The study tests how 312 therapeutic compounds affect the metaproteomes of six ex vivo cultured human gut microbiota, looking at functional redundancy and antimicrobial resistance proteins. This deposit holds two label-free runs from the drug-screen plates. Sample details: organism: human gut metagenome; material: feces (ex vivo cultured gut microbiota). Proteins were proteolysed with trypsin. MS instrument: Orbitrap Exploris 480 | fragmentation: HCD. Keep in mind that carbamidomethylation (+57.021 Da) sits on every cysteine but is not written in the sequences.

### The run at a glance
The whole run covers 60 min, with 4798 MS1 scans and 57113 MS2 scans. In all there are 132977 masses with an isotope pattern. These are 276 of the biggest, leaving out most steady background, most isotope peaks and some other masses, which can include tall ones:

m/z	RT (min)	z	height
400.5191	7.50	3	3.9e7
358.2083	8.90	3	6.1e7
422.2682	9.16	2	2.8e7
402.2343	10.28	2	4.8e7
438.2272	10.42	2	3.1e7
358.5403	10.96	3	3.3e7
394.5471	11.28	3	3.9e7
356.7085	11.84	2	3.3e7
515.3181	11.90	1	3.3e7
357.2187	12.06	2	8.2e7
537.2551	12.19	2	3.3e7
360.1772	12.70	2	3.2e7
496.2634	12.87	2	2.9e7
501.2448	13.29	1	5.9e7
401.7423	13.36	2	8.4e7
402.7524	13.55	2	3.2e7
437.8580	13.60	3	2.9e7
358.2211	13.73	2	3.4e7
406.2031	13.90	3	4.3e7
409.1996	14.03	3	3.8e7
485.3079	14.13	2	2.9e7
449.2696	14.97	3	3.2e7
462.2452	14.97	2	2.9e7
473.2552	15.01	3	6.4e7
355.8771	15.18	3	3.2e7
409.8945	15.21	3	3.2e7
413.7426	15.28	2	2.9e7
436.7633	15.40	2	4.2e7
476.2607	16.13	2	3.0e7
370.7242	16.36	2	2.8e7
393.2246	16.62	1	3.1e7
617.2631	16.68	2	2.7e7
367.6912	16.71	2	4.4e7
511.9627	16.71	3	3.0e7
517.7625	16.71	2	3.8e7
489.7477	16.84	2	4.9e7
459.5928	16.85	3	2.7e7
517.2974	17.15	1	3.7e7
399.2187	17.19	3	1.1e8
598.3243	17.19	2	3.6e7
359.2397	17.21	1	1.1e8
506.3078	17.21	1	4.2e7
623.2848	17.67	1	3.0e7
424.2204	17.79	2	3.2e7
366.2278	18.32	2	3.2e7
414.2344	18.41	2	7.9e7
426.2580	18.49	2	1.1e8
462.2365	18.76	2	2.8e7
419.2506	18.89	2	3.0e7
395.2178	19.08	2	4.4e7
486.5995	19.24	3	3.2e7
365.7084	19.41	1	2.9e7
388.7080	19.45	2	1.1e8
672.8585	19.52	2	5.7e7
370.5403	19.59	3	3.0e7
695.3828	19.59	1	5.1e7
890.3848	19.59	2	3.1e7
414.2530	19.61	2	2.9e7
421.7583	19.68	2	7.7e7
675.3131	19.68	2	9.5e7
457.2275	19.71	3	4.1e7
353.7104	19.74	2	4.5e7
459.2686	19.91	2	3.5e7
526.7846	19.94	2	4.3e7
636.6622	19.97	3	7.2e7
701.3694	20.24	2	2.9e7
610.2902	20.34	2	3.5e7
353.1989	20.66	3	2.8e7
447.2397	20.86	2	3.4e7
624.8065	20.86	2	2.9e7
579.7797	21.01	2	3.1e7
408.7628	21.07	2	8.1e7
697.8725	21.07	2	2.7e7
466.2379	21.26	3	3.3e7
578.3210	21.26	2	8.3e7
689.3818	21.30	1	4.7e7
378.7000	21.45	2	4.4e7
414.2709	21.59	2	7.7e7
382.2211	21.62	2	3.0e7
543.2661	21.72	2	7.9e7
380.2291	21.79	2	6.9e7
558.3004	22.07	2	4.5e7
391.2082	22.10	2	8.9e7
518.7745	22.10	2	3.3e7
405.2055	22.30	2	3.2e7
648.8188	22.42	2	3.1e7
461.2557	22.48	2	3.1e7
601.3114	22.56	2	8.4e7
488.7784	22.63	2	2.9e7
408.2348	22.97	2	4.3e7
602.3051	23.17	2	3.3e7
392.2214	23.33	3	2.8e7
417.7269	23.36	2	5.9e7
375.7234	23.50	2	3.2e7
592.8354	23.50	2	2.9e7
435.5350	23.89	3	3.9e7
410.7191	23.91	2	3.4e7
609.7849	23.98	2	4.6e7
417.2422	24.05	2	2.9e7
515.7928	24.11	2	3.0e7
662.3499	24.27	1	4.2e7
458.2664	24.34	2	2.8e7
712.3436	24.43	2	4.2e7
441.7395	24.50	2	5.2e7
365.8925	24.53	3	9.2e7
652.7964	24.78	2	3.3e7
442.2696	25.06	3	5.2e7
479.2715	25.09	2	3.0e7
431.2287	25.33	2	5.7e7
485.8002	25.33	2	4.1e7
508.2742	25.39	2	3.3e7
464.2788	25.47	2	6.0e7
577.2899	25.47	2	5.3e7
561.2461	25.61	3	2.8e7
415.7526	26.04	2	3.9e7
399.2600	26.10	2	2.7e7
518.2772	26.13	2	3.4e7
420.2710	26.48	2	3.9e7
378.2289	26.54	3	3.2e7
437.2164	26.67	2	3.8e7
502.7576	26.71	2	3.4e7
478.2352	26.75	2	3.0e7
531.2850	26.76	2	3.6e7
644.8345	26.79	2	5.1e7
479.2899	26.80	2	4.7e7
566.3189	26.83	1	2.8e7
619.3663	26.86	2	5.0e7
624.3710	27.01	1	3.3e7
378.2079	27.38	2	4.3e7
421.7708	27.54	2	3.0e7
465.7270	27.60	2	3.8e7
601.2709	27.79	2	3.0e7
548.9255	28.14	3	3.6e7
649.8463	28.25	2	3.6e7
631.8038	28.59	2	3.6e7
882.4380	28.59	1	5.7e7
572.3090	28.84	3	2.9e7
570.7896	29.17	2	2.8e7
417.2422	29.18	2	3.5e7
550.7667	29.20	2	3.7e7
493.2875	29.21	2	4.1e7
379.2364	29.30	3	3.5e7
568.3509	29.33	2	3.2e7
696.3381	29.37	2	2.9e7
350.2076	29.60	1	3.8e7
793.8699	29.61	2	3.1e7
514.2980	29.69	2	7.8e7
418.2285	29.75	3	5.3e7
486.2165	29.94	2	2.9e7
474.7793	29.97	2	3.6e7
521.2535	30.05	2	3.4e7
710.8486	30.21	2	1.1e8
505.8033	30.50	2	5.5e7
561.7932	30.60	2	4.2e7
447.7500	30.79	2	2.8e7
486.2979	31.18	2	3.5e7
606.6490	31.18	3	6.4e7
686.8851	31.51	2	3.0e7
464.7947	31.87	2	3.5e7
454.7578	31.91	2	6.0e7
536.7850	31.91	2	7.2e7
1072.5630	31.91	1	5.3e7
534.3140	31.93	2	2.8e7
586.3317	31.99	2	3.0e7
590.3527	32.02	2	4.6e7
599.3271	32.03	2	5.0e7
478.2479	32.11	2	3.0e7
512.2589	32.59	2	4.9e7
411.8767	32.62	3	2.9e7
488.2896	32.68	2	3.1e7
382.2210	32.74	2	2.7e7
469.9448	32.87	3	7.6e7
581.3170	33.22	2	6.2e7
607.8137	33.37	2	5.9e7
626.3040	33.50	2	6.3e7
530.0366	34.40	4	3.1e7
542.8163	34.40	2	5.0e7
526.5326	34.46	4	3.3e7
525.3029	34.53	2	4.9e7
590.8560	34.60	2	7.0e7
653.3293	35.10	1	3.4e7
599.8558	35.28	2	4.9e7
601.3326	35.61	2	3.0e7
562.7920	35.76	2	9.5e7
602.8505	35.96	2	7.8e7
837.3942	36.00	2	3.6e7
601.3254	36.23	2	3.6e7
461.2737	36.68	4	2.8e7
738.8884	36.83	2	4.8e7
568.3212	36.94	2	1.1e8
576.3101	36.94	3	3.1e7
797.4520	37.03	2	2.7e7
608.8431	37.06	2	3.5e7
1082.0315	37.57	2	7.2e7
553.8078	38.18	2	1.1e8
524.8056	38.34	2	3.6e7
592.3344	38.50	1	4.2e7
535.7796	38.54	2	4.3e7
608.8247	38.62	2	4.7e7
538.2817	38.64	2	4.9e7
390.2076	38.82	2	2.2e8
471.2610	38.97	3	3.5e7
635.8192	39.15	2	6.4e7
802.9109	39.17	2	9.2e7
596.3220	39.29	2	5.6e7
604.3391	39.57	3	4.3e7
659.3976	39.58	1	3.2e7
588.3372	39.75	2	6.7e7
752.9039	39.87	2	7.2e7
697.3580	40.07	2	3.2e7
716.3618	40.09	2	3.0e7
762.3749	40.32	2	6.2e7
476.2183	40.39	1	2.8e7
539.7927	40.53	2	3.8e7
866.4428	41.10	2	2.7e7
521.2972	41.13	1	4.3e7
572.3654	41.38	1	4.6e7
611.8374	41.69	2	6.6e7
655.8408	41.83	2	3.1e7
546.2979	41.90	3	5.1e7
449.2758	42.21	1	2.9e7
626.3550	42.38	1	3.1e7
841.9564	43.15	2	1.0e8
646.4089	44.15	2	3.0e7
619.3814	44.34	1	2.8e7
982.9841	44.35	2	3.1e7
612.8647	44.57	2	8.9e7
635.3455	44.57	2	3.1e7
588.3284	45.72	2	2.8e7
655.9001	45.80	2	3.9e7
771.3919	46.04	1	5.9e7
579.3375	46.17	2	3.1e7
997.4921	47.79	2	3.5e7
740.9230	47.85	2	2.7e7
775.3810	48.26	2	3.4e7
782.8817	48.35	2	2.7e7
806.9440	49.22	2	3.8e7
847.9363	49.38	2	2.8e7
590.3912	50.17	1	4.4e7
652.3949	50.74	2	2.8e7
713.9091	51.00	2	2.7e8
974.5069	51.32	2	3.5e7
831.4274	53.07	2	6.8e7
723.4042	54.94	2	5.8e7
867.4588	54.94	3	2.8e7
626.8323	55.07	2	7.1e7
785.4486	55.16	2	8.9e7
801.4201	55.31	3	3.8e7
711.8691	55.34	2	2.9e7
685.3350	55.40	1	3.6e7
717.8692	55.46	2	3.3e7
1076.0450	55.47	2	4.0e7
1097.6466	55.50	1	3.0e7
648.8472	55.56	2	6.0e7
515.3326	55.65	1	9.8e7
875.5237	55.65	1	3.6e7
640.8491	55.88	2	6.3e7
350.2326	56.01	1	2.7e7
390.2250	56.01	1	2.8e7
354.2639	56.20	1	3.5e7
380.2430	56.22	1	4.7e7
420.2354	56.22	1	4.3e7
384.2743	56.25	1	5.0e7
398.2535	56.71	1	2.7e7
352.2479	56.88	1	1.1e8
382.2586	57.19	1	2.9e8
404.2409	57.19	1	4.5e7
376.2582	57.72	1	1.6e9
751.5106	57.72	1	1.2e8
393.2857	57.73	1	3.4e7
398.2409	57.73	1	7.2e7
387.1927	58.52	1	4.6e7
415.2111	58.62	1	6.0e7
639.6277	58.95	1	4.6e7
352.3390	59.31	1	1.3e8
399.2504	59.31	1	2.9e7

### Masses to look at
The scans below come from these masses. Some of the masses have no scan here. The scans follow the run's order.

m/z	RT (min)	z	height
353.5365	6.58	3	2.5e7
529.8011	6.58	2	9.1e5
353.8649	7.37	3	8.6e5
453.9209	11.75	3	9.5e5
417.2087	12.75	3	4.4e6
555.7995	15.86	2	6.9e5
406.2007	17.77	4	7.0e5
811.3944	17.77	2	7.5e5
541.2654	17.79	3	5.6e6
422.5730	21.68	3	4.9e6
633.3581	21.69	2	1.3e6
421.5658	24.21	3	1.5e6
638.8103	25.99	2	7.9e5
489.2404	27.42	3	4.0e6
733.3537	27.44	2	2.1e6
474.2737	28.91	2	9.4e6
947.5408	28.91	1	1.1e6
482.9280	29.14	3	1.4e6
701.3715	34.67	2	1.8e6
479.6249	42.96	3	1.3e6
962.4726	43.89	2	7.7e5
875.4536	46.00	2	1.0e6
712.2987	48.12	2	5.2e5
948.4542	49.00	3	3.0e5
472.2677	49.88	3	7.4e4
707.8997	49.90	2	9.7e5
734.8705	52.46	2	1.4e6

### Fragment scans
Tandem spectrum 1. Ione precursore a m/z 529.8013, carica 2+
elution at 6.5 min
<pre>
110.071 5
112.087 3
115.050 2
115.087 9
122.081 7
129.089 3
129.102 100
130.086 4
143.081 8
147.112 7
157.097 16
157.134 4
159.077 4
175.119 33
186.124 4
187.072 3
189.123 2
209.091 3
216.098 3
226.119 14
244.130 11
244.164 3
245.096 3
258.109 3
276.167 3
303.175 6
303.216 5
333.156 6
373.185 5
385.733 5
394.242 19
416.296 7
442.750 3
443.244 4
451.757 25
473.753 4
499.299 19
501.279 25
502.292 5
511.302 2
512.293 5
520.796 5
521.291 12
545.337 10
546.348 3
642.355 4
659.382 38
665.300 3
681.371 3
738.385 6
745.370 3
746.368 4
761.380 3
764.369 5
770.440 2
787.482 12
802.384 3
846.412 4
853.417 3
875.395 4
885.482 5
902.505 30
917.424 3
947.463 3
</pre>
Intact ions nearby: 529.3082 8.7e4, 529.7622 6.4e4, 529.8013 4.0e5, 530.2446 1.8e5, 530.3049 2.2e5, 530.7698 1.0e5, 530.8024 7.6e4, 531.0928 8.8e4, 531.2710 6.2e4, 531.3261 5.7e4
Ions assigned:
129.102 a2
659.382 y5
175.119 y1
902.505 y7
451.757 y7^2
394.242 y6^2
157.097 b2
787.482 y6
521.291 p-NH3^2
244.130 a3
545.337 y4
416.296 y3
738.385 b7-H2O
385.733 y6-NH3^2
303.216 y2
885.482 y7-NH3
520.796 p-H2O^2
443.244 y7-NH3^2
642.355 y5-NH3
112.087 Imm-R-NH3
442.750 b8^2
770.440 y6-NH3
Match: GVDKNEIKR (99%)

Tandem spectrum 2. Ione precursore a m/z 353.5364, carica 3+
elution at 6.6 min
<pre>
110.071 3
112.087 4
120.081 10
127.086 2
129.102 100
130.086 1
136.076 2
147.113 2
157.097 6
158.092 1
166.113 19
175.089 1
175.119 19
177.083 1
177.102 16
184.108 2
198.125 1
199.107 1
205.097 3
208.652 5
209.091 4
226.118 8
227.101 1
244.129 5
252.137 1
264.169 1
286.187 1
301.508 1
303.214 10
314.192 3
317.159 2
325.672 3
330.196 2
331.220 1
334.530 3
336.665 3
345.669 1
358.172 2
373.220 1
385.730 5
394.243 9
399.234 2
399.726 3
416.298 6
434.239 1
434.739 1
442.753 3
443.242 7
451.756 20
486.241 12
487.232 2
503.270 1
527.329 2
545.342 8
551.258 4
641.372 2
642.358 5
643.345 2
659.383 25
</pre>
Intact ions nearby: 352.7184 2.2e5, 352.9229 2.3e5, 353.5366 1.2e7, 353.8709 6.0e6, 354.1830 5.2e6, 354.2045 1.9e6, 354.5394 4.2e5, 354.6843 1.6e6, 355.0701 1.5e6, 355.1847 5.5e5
Same neutral mass as scan 1, in a different charge state and at about the same time. Shared peaks include that scan's b2, y1, y2, y3, y4, y5, y6^2 and y7^2.
Ions assigned:
129.102 a2
659.383 y5
451.756 y7^2
175.119 y1
303.214 y2
394.243 y6^2
545.342 y4
443.242 y7-NH3^2
157.097 b2
416.298 y3
244.129 a3
642.358 y5-NH3
208.652 y3^2
385.730 y6-NH3^2
112.087 Imm-R-NH3
334.530 y8^3
527.329 y4-H2O
330.196 y5^2
358.172 int(DKN)
641.372 y5-H2O
286.187 y2-NH3
264.169 y4-H2O^2
301.508 y7^3
158.092 y1-NH3
Match: GVDKNEIKR (99%)

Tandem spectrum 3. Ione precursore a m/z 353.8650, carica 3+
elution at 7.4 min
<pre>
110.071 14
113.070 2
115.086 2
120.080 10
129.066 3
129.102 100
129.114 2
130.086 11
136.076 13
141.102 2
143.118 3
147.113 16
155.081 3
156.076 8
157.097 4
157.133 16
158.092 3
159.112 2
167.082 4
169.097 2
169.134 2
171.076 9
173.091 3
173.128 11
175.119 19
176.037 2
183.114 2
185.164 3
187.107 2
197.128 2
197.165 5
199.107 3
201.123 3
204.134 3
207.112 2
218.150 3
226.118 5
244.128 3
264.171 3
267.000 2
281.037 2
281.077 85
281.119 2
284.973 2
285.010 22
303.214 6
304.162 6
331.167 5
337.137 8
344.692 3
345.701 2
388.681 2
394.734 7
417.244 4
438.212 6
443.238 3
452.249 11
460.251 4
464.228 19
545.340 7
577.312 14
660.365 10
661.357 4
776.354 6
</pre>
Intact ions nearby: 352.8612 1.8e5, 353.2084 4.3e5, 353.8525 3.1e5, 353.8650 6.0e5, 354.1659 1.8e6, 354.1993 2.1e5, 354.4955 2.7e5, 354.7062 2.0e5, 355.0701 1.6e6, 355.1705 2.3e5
Against scan 1, the neutral mass is about 0.99 Da heavier. Recurring here: scan 1's b2, y1, y2 and y4. Moved by the same mass, divided by the ion's charge: that scan's b8^2 to 443.238, y5 to 660.365, y6^2 to 394.734, y7^2 to 452.249.
Ions assigned:
129.102 a2
175.119 y1
452.249 y7^2
660.365 y5
545.340 y4
394.734 y6^2
303.214 y2
157.097 b2
244.128 a3
264.171 y4-H2O^2
158.092 y1-NH3
443.238 b8^2
129.114 Imm-R
Match: GVDKN(deam)EIKR (99%)

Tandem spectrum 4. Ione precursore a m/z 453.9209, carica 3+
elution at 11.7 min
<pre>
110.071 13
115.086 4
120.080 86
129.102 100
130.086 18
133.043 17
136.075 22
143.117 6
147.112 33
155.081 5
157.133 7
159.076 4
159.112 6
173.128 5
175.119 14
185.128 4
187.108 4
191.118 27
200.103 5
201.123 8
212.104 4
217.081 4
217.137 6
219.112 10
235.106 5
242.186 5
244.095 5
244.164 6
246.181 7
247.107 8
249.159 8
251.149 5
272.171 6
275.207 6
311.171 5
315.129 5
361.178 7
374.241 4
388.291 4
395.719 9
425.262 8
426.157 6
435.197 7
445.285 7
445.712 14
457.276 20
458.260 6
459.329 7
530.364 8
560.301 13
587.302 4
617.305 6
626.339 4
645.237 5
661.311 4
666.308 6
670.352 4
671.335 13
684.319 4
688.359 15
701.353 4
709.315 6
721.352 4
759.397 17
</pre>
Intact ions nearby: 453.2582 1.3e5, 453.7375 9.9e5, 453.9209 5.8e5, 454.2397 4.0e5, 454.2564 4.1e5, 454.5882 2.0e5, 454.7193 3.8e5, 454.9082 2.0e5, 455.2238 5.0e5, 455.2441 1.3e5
Ions assigned:
129.102 y1-H2O
147.112 y1
130.086 y1-NH3
530.364 y5
459.329 y4
275.207 y2
458.260 b4
242.186 b2
388.291 y3
684.319 b6-NH3
587.302 b5
Match: KITDENEAALKK (90%)

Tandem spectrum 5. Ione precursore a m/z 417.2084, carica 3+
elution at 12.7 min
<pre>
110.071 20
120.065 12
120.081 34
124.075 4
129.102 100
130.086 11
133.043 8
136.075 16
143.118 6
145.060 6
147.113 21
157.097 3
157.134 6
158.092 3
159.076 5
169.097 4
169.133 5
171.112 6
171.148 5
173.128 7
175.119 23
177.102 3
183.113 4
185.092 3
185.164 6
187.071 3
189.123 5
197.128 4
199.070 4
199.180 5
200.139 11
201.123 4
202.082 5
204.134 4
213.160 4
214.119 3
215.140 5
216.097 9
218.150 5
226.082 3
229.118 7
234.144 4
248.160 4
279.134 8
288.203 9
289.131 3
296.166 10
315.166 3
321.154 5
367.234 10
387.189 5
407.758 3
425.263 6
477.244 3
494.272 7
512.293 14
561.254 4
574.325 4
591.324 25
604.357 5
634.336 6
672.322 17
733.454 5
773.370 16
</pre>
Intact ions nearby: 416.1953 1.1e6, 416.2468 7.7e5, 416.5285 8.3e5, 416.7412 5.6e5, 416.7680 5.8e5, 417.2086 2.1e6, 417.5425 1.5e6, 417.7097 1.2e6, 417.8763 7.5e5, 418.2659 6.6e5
Ions assigned:
120.081 Imm-F
175.119 y1
110.071 Imm-H
672.322 y5
773.370 y6
512.293 y4
288.203 y2
133.043 Imm-C(cam)
425.263 y3
202.082 int(SGG)
387.189 y6^2
477.244 b5
158.092 y1-NH3
Match: KSGGFTCSHLR (99%)

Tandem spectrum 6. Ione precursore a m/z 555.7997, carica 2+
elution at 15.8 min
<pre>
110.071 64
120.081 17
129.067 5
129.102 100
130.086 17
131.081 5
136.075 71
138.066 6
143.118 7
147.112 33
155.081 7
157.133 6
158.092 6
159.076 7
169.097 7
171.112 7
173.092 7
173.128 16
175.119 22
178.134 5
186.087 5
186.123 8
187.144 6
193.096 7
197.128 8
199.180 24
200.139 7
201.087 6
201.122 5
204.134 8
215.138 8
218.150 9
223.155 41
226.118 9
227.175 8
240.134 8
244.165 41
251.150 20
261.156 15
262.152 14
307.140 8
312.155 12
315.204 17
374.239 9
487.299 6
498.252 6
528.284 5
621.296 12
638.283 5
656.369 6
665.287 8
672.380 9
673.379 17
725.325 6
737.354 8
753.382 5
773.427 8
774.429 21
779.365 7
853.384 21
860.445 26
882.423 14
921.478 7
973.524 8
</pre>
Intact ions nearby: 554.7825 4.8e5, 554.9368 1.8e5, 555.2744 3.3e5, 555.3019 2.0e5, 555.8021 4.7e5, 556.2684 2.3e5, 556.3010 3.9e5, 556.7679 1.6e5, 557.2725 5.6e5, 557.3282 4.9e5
Ions assigned:
129.102 y1-H2O
110.071 Imm-H
223.155 a2
147.112 y1
860.445 y9
251.150 b2
130.086 y1-NH3
261.156 y3
374.239 y4
973.524 y10
204.134 y2
737.354 b7
186.123 y2-H2O
638.283 b6
Match: HIASDNVLGGK (99%)

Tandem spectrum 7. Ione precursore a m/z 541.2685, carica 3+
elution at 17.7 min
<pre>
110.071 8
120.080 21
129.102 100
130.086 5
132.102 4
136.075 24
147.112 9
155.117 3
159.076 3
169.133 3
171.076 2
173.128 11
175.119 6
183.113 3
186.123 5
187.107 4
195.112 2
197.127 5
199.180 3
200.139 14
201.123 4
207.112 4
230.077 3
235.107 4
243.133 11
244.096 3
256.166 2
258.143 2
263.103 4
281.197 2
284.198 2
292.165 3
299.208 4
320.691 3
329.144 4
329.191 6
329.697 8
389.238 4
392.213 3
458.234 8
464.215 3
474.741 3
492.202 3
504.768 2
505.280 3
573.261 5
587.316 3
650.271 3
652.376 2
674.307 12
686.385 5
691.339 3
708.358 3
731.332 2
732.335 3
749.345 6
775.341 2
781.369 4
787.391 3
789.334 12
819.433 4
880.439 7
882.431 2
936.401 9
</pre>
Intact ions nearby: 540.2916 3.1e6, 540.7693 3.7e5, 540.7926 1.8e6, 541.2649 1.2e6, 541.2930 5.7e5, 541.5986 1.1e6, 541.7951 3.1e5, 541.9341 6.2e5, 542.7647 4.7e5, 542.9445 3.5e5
Ions assigned:
120.080 Imm-F
789.334 y7
674.307 y6
936.401 y8
458.234 y4
329.191 y3
175.119 y1
186.123 b2
573.261 y5
686.385 b7
329.144 y6-NH3^2
587.316 b6
474.741 b9^2
Match: GKKGDTVFDTDEGPR (99%)

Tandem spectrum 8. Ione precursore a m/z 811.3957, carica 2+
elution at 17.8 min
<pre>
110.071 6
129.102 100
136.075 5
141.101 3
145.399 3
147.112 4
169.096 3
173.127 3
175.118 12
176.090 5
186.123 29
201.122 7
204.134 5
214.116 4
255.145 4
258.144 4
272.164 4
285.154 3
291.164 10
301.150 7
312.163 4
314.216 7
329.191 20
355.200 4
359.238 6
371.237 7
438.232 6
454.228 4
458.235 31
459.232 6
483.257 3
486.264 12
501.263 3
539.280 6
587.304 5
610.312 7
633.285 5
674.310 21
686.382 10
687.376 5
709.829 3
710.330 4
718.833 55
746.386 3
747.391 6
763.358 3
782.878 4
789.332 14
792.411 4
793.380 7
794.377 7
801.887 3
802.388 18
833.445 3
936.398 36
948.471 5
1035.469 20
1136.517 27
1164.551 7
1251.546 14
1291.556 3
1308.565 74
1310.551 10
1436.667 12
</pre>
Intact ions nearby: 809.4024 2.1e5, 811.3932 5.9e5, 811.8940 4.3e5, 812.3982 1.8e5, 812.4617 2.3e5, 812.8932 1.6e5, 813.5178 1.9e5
Same neutral mass as scan 7, at another charge and at about the same time. Shared peaks include that scan's b6, b7, y1, y3, y4, y6, y7 and y8.
Ions assigned:
1308.565 y12
718.833 y13^2
936.398 y8
458.235 y4
186.123 b2
1136.517 y10
674.310 y6
329.191 y3
1035.469 y9
802.388 p-H2O^2
1251.546 y11
789.332 y7
486.264 b5
175.118 y1
1436.667 y13
686.382 b7
201.122 int(TV)
1164.551 b11
371.237 b4
314.216 b3
301.150 int(KGD)
587.304 b6
948.471 b9
710.330 y13-NH3^2
782.878 y14^2
255.145 y2-NH3
312.163 y3-NH3
169.096 b2-NH3
833.445 b8
1291.556 y12-NH3
709.829 y13-H2O^2
173.127 int(TV-CO)
Match: GKKGDTVFDTDEGPR (99%)

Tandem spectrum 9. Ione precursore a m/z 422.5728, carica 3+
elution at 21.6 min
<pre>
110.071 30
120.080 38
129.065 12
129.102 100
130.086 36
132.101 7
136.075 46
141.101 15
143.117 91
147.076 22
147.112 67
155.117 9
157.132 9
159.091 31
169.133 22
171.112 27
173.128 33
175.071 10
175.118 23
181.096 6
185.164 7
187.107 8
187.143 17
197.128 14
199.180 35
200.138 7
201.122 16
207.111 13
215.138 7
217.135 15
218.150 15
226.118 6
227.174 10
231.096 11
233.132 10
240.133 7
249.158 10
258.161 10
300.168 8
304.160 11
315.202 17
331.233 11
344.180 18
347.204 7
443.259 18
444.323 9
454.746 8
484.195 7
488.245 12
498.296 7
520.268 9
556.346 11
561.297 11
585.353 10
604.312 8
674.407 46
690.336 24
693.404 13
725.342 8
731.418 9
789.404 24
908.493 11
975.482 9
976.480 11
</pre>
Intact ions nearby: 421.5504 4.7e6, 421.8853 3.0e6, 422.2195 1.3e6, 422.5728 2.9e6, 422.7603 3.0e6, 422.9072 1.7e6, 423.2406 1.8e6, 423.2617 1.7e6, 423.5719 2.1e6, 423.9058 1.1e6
Ions assigned:
129.102 y1-H2O
147.112 y1
130.086 y1-NH3
199.180 a2
110.071 Imm-H
443.259 y5
315.202 y3
201.122 y2-NH3
218.150 y2
693.404 y7
556.346 y6
908.493 y9
227.174 b2
520.268 y10^2
454.746 y9^2
347.204 y7^2
200.138 y2-H2O
484.195 int(MSQH)
240.133 int(APA)
226.118 int(GAP)
Match: ILMSQHIGAPAK (99%)

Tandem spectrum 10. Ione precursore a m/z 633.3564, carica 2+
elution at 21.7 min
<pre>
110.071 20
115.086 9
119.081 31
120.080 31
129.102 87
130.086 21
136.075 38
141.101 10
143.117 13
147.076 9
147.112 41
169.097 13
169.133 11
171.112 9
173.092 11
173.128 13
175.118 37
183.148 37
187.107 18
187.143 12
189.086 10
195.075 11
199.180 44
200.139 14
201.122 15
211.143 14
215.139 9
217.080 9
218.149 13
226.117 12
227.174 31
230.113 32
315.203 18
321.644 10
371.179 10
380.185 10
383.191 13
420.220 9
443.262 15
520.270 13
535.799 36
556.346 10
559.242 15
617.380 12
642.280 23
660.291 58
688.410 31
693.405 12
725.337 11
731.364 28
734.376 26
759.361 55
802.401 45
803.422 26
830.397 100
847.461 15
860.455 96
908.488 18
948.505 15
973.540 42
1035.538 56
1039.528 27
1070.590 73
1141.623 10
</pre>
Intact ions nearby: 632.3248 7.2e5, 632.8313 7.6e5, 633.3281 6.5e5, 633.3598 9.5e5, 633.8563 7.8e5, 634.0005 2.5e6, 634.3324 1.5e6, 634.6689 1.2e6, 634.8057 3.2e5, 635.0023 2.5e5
Same neutral mass as scan 9, in a different charge state and at about the same time. The peaks in common include that scan's y1, y2, y3, y5, y6, y7, y9 and y10^2.
Ions assigned:
129.102 y1-H2O
199.180 a2
147.112 y1
227.174 b2
1039.528 y10
130.086 y1-NH3
110.071 Imm-H
908.488 y9
315.203 y3
201.122 y2-NH3
443.262 y5
200.139 y2-H2O
520.270 y10^2
218.149 y2
693.405 y7
556.346 y6
Match: ILMSQHIGAPAK (99%)

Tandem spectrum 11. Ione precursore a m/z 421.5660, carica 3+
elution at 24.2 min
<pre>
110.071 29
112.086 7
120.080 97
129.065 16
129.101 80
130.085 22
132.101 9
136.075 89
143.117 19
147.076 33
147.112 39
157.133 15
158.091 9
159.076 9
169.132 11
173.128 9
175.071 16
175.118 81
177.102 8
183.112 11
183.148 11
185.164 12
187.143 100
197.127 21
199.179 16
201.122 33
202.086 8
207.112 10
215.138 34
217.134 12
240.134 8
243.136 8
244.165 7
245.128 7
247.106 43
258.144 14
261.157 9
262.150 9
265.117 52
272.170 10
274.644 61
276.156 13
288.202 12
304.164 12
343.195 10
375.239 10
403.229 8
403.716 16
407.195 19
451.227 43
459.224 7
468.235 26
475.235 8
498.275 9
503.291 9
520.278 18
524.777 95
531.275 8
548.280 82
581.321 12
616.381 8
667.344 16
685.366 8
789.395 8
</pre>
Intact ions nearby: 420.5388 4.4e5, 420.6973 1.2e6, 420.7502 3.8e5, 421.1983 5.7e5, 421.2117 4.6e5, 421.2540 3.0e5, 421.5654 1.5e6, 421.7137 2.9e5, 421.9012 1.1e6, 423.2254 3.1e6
Ions assigned:
187.143 a2
524.777 y8^2
136.075 Imm-Y
175.118 y1
215.138 b2
468.235 y7^2
197.127 b2-H2O
403.716 y6^2
581.321 y9^2
272.170 y2
498.275 y4-NH3
158.091 y1-NH3
789.395 y6-NH3
112.086 Imm-R-NH3
Match: TLLEQYSRPR (99%)

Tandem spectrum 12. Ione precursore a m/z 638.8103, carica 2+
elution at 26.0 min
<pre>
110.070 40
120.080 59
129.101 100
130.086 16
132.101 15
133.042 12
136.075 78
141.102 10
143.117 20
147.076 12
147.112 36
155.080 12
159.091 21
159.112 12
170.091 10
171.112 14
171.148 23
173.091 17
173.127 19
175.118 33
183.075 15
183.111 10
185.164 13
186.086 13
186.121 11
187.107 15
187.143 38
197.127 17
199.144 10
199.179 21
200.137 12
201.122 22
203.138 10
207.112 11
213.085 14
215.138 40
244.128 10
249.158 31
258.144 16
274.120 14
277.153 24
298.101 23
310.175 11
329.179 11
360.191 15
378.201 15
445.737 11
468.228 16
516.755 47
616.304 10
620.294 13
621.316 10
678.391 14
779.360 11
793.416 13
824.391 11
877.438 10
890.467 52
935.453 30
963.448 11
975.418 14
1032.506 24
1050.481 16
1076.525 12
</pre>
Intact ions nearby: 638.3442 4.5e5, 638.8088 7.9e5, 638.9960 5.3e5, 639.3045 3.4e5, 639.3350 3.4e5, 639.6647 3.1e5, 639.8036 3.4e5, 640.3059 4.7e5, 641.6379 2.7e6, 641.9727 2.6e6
Ions assigned:
136.075 Imm-Y
890.467 y7
175.118 y1
298.101 b3-H2O
173.091 a2
183.075 b2-H2O
678.391 y5
793.416 y6
1076.525 y9
445.737 y7^2
Match: EADAPDYVLQR (99%)

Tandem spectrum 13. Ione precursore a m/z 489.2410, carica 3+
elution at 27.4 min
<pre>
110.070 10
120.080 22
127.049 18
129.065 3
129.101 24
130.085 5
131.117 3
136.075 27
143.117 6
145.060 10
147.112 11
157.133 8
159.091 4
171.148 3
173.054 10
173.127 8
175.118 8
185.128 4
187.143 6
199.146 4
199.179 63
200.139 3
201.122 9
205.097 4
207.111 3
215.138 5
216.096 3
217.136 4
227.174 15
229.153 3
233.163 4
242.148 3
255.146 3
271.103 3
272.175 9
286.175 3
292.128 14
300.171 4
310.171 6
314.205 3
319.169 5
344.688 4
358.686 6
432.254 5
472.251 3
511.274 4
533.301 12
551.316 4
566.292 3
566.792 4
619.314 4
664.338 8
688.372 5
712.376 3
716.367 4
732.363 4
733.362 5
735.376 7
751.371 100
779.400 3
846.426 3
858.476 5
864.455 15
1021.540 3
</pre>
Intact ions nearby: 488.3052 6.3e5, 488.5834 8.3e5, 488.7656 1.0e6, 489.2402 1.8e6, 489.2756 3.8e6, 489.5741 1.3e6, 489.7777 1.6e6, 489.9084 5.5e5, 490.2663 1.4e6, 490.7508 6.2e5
Ions assigned:
136.075 Imm-Y
129.101 y1-H2O
533.301 y4-H2O
147.112 y1
173.054 b2
145.060 a2
110.070 Imm-H
310.171 y2
130.085 y1-NH3
688.372 y5
858.476 y7
566.792 y9-NH3^2
551.316 y4
511.274 y8^2
344.688 y5^2
1021.540 y8
Match: GDGSQYGIHLQYK (95%)

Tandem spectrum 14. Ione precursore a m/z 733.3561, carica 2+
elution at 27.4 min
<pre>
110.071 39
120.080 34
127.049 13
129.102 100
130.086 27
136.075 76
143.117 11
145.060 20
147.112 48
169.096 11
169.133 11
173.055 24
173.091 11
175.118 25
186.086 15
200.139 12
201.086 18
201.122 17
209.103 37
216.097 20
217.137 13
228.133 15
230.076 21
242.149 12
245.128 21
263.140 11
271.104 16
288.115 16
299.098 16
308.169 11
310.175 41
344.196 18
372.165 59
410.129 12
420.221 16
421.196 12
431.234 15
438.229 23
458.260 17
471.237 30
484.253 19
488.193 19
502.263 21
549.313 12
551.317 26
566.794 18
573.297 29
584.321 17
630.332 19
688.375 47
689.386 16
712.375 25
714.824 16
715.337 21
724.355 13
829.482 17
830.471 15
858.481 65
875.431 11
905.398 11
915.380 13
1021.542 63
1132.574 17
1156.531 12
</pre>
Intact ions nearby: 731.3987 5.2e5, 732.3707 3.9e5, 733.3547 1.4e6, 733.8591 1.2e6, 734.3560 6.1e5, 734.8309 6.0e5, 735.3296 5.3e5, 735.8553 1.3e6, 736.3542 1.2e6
Same neutral mass as scan 13, at another charge and at about the same time. The peaks in common include scan 13's b2, y1, y2, y4, y5, y7 and y8.
Ions assigned:
129.102 y1-H2O
136.075 Imm-Y
858.481 y7
1021.542 y8
147.112 y1
688.375 y5
310.175 y2
110.071 Imm-H
130.086 y1-NH3
551.317 y4
173.055 b2
438.229 y3
230.076 b3
216.097 int(SQ)
145.060 a2
566.794 y9-NH3^2
1132.574 y9-NH3
420.221 y3-H2O
299.098 b4-H2O
724.355 p-H2O^2
242.149 int(LQ)
1156.531 b11
308.169 int(GIH)
Match: GDGSQYGIHLQYK (99%)

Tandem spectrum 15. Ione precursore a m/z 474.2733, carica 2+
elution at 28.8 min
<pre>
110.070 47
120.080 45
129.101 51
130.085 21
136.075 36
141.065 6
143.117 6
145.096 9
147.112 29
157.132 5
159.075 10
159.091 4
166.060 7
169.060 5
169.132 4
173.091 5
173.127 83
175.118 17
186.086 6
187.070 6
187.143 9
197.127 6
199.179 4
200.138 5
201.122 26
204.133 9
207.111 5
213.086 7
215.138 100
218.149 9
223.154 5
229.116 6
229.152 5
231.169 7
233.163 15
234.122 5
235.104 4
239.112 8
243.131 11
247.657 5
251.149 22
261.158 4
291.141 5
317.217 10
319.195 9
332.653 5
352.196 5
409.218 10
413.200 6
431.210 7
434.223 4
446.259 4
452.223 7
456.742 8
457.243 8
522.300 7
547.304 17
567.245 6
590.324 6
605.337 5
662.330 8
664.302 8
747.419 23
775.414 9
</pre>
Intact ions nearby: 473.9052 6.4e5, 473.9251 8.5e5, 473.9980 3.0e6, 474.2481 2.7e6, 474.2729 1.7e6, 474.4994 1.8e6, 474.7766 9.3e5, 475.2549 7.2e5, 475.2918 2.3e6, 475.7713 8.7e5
Ions assigned:
173.127 a2
129.101 y1-H2O
147.112 y1
201.122 b2
747.419 y7
130.085 y1-NH3
547.304 y5
317.217 y3
204.133 y2
431.210 int(TVTE)
446.259 y4
Match: VTTVTEIGK (95%)
Probably co-isolated: LHTGLTADATHLDIDTAK, 4+, precursor 474.00. Ions: y2 218.149, b2 251.149, y3 319.195, b3 352.196, b4 409.218, y4 434.223, b5 522.300, y6 662.330, y7 775.414

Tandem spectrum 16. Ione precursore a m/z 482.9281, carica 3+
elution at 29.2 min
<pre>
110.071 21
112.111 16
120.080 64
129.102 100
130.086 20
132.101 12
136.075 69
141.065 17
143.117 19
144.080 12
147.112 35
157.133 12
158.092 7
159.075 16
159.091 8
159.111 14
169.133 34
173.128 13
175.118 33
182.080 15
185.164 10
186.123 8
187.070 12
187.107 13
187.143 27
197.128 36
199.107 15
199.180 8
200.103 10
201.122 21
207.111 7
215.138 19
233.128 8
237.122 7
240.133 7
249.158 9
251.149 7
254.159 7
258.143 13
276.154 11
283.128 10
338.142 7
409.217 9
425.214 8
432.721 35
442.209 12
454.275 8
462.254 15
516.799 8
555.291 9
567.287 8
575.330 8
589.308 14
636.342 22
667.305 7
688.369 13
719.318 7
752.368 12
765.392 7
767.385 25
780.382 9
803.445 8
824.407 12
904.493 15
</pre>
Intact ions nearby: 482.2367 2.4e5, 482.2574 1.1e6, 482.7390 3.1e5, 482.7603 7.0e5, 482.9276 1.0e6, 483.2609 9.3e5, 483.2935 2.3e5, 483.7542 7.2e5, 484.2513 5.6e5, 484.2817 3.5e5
Ions assigned:
129.102 y1-H2O
147.112 y1
130.086 y1-NH3
159.075 a2
904.493 y8
462.254 y4
258.143 y2-H2O
688.369 y12^2
187.070 b2
276.154 y2
575.330 y5
803.445 y7
516.799 y9^2
Match: ADDIKTEVLSVEK (99%)

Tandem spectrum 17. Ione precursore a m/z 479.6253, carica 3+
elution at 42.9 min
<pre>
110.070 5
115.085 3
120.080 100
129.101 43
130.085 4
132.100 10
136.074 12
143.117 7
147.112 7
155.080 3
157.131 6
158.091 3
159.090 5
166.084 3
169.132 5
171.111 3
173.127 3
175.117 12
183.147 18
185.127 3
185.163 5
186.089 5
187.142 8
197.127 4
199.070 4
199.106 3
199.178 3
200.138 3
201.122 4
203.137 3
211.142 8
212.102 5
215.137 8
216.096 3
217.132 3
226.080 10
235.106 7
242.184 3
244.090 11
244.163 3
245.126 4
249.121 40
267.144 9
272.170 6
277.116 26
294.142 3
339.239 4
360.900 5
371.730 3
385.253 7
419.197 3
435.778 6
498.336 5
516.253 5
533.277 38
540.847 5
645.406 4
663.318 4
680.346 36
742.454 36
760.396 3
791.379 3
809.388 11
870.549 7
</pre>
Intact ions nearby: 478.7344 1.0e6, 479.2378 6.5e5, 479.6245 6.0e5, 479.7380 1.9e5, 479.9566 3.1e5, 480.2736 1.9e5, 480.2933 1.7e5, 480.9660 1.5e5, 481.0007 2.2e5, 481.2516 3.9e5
Ions assigned:
120.080 Imm-F
742.454 y6
175.117 y1
244.090 b2
226.080 b2-H2O
870.549 y7
385.253 y3
272.170 y2
435.778 y7^2
498.336 y4
360.900 y9^3
540.847 y9^2
645.406 y5
371.730 y6^2
216.096 a2
158.091 y1-NH3
Match: ENLPIKPFILPR (99%)

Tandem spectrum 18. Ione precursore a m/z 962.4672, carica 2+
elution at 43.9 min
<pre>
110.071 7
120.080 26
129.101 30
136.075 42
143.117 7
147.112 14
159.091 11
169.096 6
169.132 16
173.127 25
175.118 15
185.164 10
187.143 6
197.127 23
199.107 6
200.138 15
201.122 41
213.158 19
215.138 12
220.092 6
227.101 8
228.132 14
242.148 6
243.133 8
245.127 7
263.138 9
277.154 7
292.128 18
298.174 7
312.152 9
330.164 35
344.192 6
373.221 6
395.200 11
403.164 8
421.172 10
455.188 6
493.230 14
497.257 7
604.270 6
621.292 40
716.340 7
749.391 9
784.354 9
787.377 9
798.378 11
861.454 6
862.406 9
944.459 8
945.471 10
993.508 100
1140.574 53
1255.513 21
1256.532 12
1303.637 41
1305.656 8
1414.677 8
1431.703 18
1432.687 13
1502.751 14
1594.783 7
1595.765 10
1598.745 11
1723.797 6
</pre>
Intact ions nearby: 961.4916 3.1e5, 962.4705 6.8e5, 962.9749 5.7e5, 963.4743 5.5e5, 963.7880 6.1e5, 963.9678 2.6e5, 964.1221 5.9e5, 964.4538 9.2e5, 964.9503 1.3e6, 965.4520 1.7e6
Ions assigned:
993.508 y8
1140.574 y9
136.075 Imm-Y
1303.637 b10
201.122 b2
621.292 b5
330.164 b3
120.080 Imm-F
173.127 a2
1431.703 y11
292.128 int(YQ)
175.118 y1
493.230 b4
215.138 int(LE-CO)
395.200 y3
421.172 int(EYQ)
784.354 b6
749.391 y6
862.406 y13^2
312.152 b3-H2O
243.133 int(LE)
227.101 int(PE)
1414.677 y11-NH3
245.127 int(FP)
497.257 y8^2
1594.783 y12
373.221 int(PFK)
455.188 int(YQY)
604.270 b5-NH3
199.107 int(PE-CO)
1723.797 y13
Match: SLEYQYFPFKPEGYR (99%)

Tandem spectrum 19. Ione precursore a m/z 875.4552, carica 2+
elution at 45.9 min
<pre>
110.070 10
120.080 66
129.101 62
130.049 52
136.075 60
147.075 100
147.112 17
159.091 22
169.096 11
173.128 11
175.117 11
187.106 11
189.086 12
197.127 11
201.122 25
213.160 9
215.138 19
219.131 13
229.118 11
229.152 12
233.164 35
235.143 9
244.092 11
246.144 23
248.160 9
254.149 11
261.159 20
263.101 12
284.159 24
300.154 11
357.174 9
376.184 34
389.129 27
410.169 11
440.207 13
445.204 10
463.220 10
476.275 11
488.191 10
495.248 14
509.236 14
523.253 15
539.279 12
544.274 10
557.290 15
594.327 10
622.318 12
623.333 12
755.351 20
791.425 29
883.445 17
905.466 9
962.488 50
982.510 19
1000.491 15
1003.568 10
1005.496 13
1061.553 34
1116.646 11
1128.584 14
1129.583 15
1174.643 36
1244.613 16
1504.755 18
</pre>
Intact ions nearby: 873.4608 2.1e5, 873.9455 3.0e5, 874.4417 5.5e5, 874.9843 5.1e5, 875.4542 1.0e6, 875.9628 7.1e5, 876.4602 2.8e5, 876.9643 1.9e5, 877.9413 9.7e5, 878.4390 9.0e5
Ions assigned:
147.075 y1
120.080 Imm-F
130.049 y1-NH3
233.164 a2
376.184 b3
389.129 int(TGDD)
246.144 y2
261.159 b2
1504.755 b14
523.253 b4
1000.491 y10
1129.583 y11 iso1
1128.584 y11
509.236 int(FDFV)
622.318 b5
229.118 y2-NH3
1116.646 b10
254.149 int(PGV)
410.169 int(FDF)
1003.568 b9
594.327 a5
Match: IFDFVKPGVITGDDVQ (99%)

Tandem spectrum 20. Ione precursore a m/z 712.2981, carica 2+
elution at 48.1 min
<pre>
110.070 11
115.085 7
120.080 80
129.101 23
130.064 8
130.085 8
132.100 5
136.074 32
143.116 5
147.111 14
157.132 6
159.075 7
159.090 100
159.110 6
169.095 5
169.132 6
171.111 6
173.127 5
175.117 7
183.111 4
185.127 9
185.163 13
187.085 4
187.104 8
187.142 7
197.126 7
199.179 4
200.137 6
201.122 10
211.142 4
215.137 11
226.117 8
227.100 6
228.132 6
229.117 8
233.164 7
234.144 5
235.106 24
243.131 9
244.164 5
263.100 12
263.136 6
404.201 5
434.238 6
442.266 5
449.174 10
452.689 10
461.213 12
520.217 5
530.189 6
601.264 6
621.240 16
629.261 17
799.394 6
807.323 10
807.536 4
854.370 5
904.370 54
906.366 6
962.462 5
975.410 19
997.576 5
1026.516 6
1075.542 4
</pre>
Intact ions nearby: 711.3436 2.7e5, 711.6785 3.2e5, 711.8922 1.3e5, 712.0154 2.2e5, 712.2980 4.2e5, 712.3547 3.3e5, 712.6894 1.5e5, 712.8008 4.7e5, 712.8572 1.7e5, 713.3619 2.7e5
Ions assigned:
159.090 Imm-W
120.080 Imm-F
904.370 y7
235.106 a2
129.101 y1-H2O
975.410 y8
621.240 y5
147.111 y1
263.100 b2
461.213 y4
449.174 b3
452.689 y7^2
807.323 y6
130.085 y1-NH3
520.217 b4
169.095 int(AP)
Match: DFWAPWCGPCK (99%)

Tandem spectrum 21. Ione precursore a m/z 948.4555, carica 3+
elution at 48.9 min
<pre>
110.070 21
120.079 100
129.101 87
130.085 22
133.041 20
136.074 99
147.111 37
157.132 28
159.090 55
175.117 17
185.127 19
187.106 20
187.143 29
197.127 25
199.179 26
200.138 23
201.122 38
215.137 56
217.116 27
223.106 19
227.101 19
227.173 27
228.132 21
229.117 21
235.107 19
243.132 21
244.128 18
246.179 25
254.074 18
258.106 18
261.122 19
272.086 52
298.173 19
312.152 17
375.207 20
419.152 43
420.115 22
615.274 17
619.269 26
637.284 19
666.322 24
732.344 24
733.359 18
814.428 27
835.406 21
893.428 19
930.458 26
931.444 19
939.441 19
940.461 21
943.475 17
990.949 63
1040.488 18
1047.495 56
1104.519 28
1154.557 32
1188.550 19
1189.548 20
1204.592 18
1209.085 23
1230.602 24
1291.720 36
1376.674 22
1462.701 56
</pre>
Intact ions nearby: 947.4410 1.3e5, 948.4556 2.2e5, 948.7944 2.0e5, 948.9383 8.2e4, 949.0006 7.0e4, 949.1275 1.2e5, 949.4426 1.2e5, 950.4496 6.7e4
Ions assigned:
120.079 Imm-F
129.101 y1-H2O
990.949 y18^2
1047.495 y19^2
1462.701 y13
272.086 b3-H2O
419.152 b4-H2O
147.111 y1
1154.557 y21^2
619.269 b6-H2O
246.179 y2
732.344 b7-H2O
130.085 y1-NH3
420.115 int(SGCD)
133.041 Imm-C(cam)
637.284 b6
Match: DSSFVTIISGCDVSDEDAEKVTEIVK (90%)

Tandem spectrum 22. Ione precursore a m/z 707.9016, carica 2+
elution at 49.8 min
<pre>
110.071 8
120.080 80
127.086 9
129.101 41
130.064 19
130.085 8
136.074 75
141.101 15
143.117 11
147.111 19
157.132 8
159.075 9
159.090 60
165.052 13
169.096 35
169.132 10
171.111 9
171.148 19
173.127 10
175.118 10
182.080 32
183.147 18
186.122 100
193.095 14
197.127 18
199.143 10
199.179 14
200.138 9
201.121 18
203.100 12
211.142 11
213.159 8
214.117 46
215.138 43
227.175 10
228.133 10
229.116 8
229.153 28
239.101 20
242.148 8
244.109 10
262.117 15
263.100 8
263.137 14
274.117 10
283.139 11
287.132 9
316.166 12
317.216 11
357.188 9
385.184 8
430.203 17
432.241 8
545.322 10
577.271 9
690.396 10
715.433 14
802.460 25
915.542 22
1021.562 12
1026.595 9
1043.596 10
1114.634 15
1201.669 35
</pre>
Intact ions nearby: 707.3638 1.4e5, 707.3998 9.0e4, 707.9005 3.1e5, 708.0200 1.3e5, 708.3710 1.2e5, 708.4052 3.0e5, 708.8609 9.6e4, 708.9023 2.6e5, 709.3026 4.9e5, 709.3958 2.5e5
Ions assigned:
186.122 a2
214.117 b2
129.101 y1-H2O
1201.669 y12
802.460 y8
915.542 y9
147.111 y1
1114.634 y11
715.433 y7
317.216 y3
283.139 b3-H2O
545.322 y5
1043.596 y10
287.132 int(SAQ)
130.085 y1-NH3
432.241 y4
Match: NVSAQLSGLLDGLK (99%)

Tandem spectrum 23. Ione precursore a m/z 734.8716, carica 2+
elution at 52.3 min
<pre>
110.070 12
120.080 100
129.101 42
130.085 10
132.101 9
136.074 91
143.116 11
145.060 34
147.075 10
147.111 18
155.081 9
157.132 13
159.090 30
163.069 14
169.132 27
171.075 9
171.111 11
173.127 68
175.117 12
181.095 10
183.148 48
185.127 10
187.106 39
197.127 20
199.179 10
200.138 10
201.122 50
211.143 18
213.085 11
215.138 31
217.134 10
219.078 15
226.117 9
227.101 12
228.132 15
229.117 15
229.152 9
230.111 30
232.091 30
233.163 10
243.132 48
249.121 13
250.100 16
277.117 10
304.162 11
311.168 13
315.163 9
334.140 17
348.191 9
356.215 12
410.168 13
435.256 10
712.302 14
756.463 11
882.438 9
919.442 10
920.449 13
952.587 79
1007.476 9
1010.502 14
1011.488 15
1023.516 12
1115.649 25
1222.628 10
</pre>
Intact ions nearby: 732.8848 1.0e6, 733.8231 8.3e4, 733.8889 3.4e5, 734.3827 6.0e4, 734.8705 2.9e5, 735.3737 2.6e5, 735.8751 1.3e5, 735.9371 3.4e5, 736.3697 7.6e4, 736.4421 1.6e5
Ions assigned:
120.080 Imm-F
173.127 a2
201.122 b2
145.060 y2-H2O
232.091 y3-H2O
250.100 y3
163.069 y2
920.449 b8
311.168 int(PVN)
410.168 int(FFD)
348.191 b3
1007.476 b9
315.163 int(NSL)
Match: TVFFDPVNSLVSGS (75%)

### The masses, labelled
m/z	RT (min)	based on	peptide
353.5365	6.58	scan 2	GVDKNEIKR
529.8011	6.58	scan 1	GVDKNEIKR
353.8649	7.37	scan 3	GVDKN(deam)EIKR
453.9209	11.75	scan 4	KITDENEAALKK
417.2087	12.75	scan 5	KSGGFTCSHLR
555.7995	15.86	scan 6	HIASDNVLGGK
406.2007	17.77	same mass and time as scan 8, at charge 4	GKKGDTVFDTDEGPR
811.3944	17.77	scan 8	GKKGDTVFDTDEGPR
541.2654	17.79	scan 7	GKKGDTVFDTDEGPR
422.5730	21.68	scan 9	ILMSQHIGAPAK
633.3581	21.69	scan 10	ILMSQHIGAPAK
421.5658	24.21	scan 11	TLLEQYSRPR
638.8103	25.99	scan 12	EADAPDYVLQR
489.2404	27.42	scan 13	GDGSQYGIHLQYK
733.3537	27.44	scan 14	GDGSQYGIHLQYK
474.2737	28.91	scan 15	VTTVTEIGK
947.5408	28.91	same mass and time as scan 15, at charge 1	VTTVTEIGK
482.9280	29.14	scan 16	ADDIKTEVLSVEK
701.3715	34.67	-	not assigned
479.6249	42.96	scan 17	ENLPIKPFILPR
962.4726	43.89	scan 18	SLEYQYFPFKPEGYR
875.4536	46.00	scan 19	IFDFVKPGVITGDDVQ
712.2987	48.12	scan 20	DFWAPWCGPCK
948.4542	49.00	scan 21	DSSFVTIISGCDVSDEDAEKVTEIVK
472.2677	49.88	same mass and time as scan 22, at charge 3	NVSAQLSGLLDGLK
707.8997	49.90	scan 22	NVSAQLSGLLDGLK
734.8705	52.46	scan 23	TVFFDPVNSLVSGS (uncertain)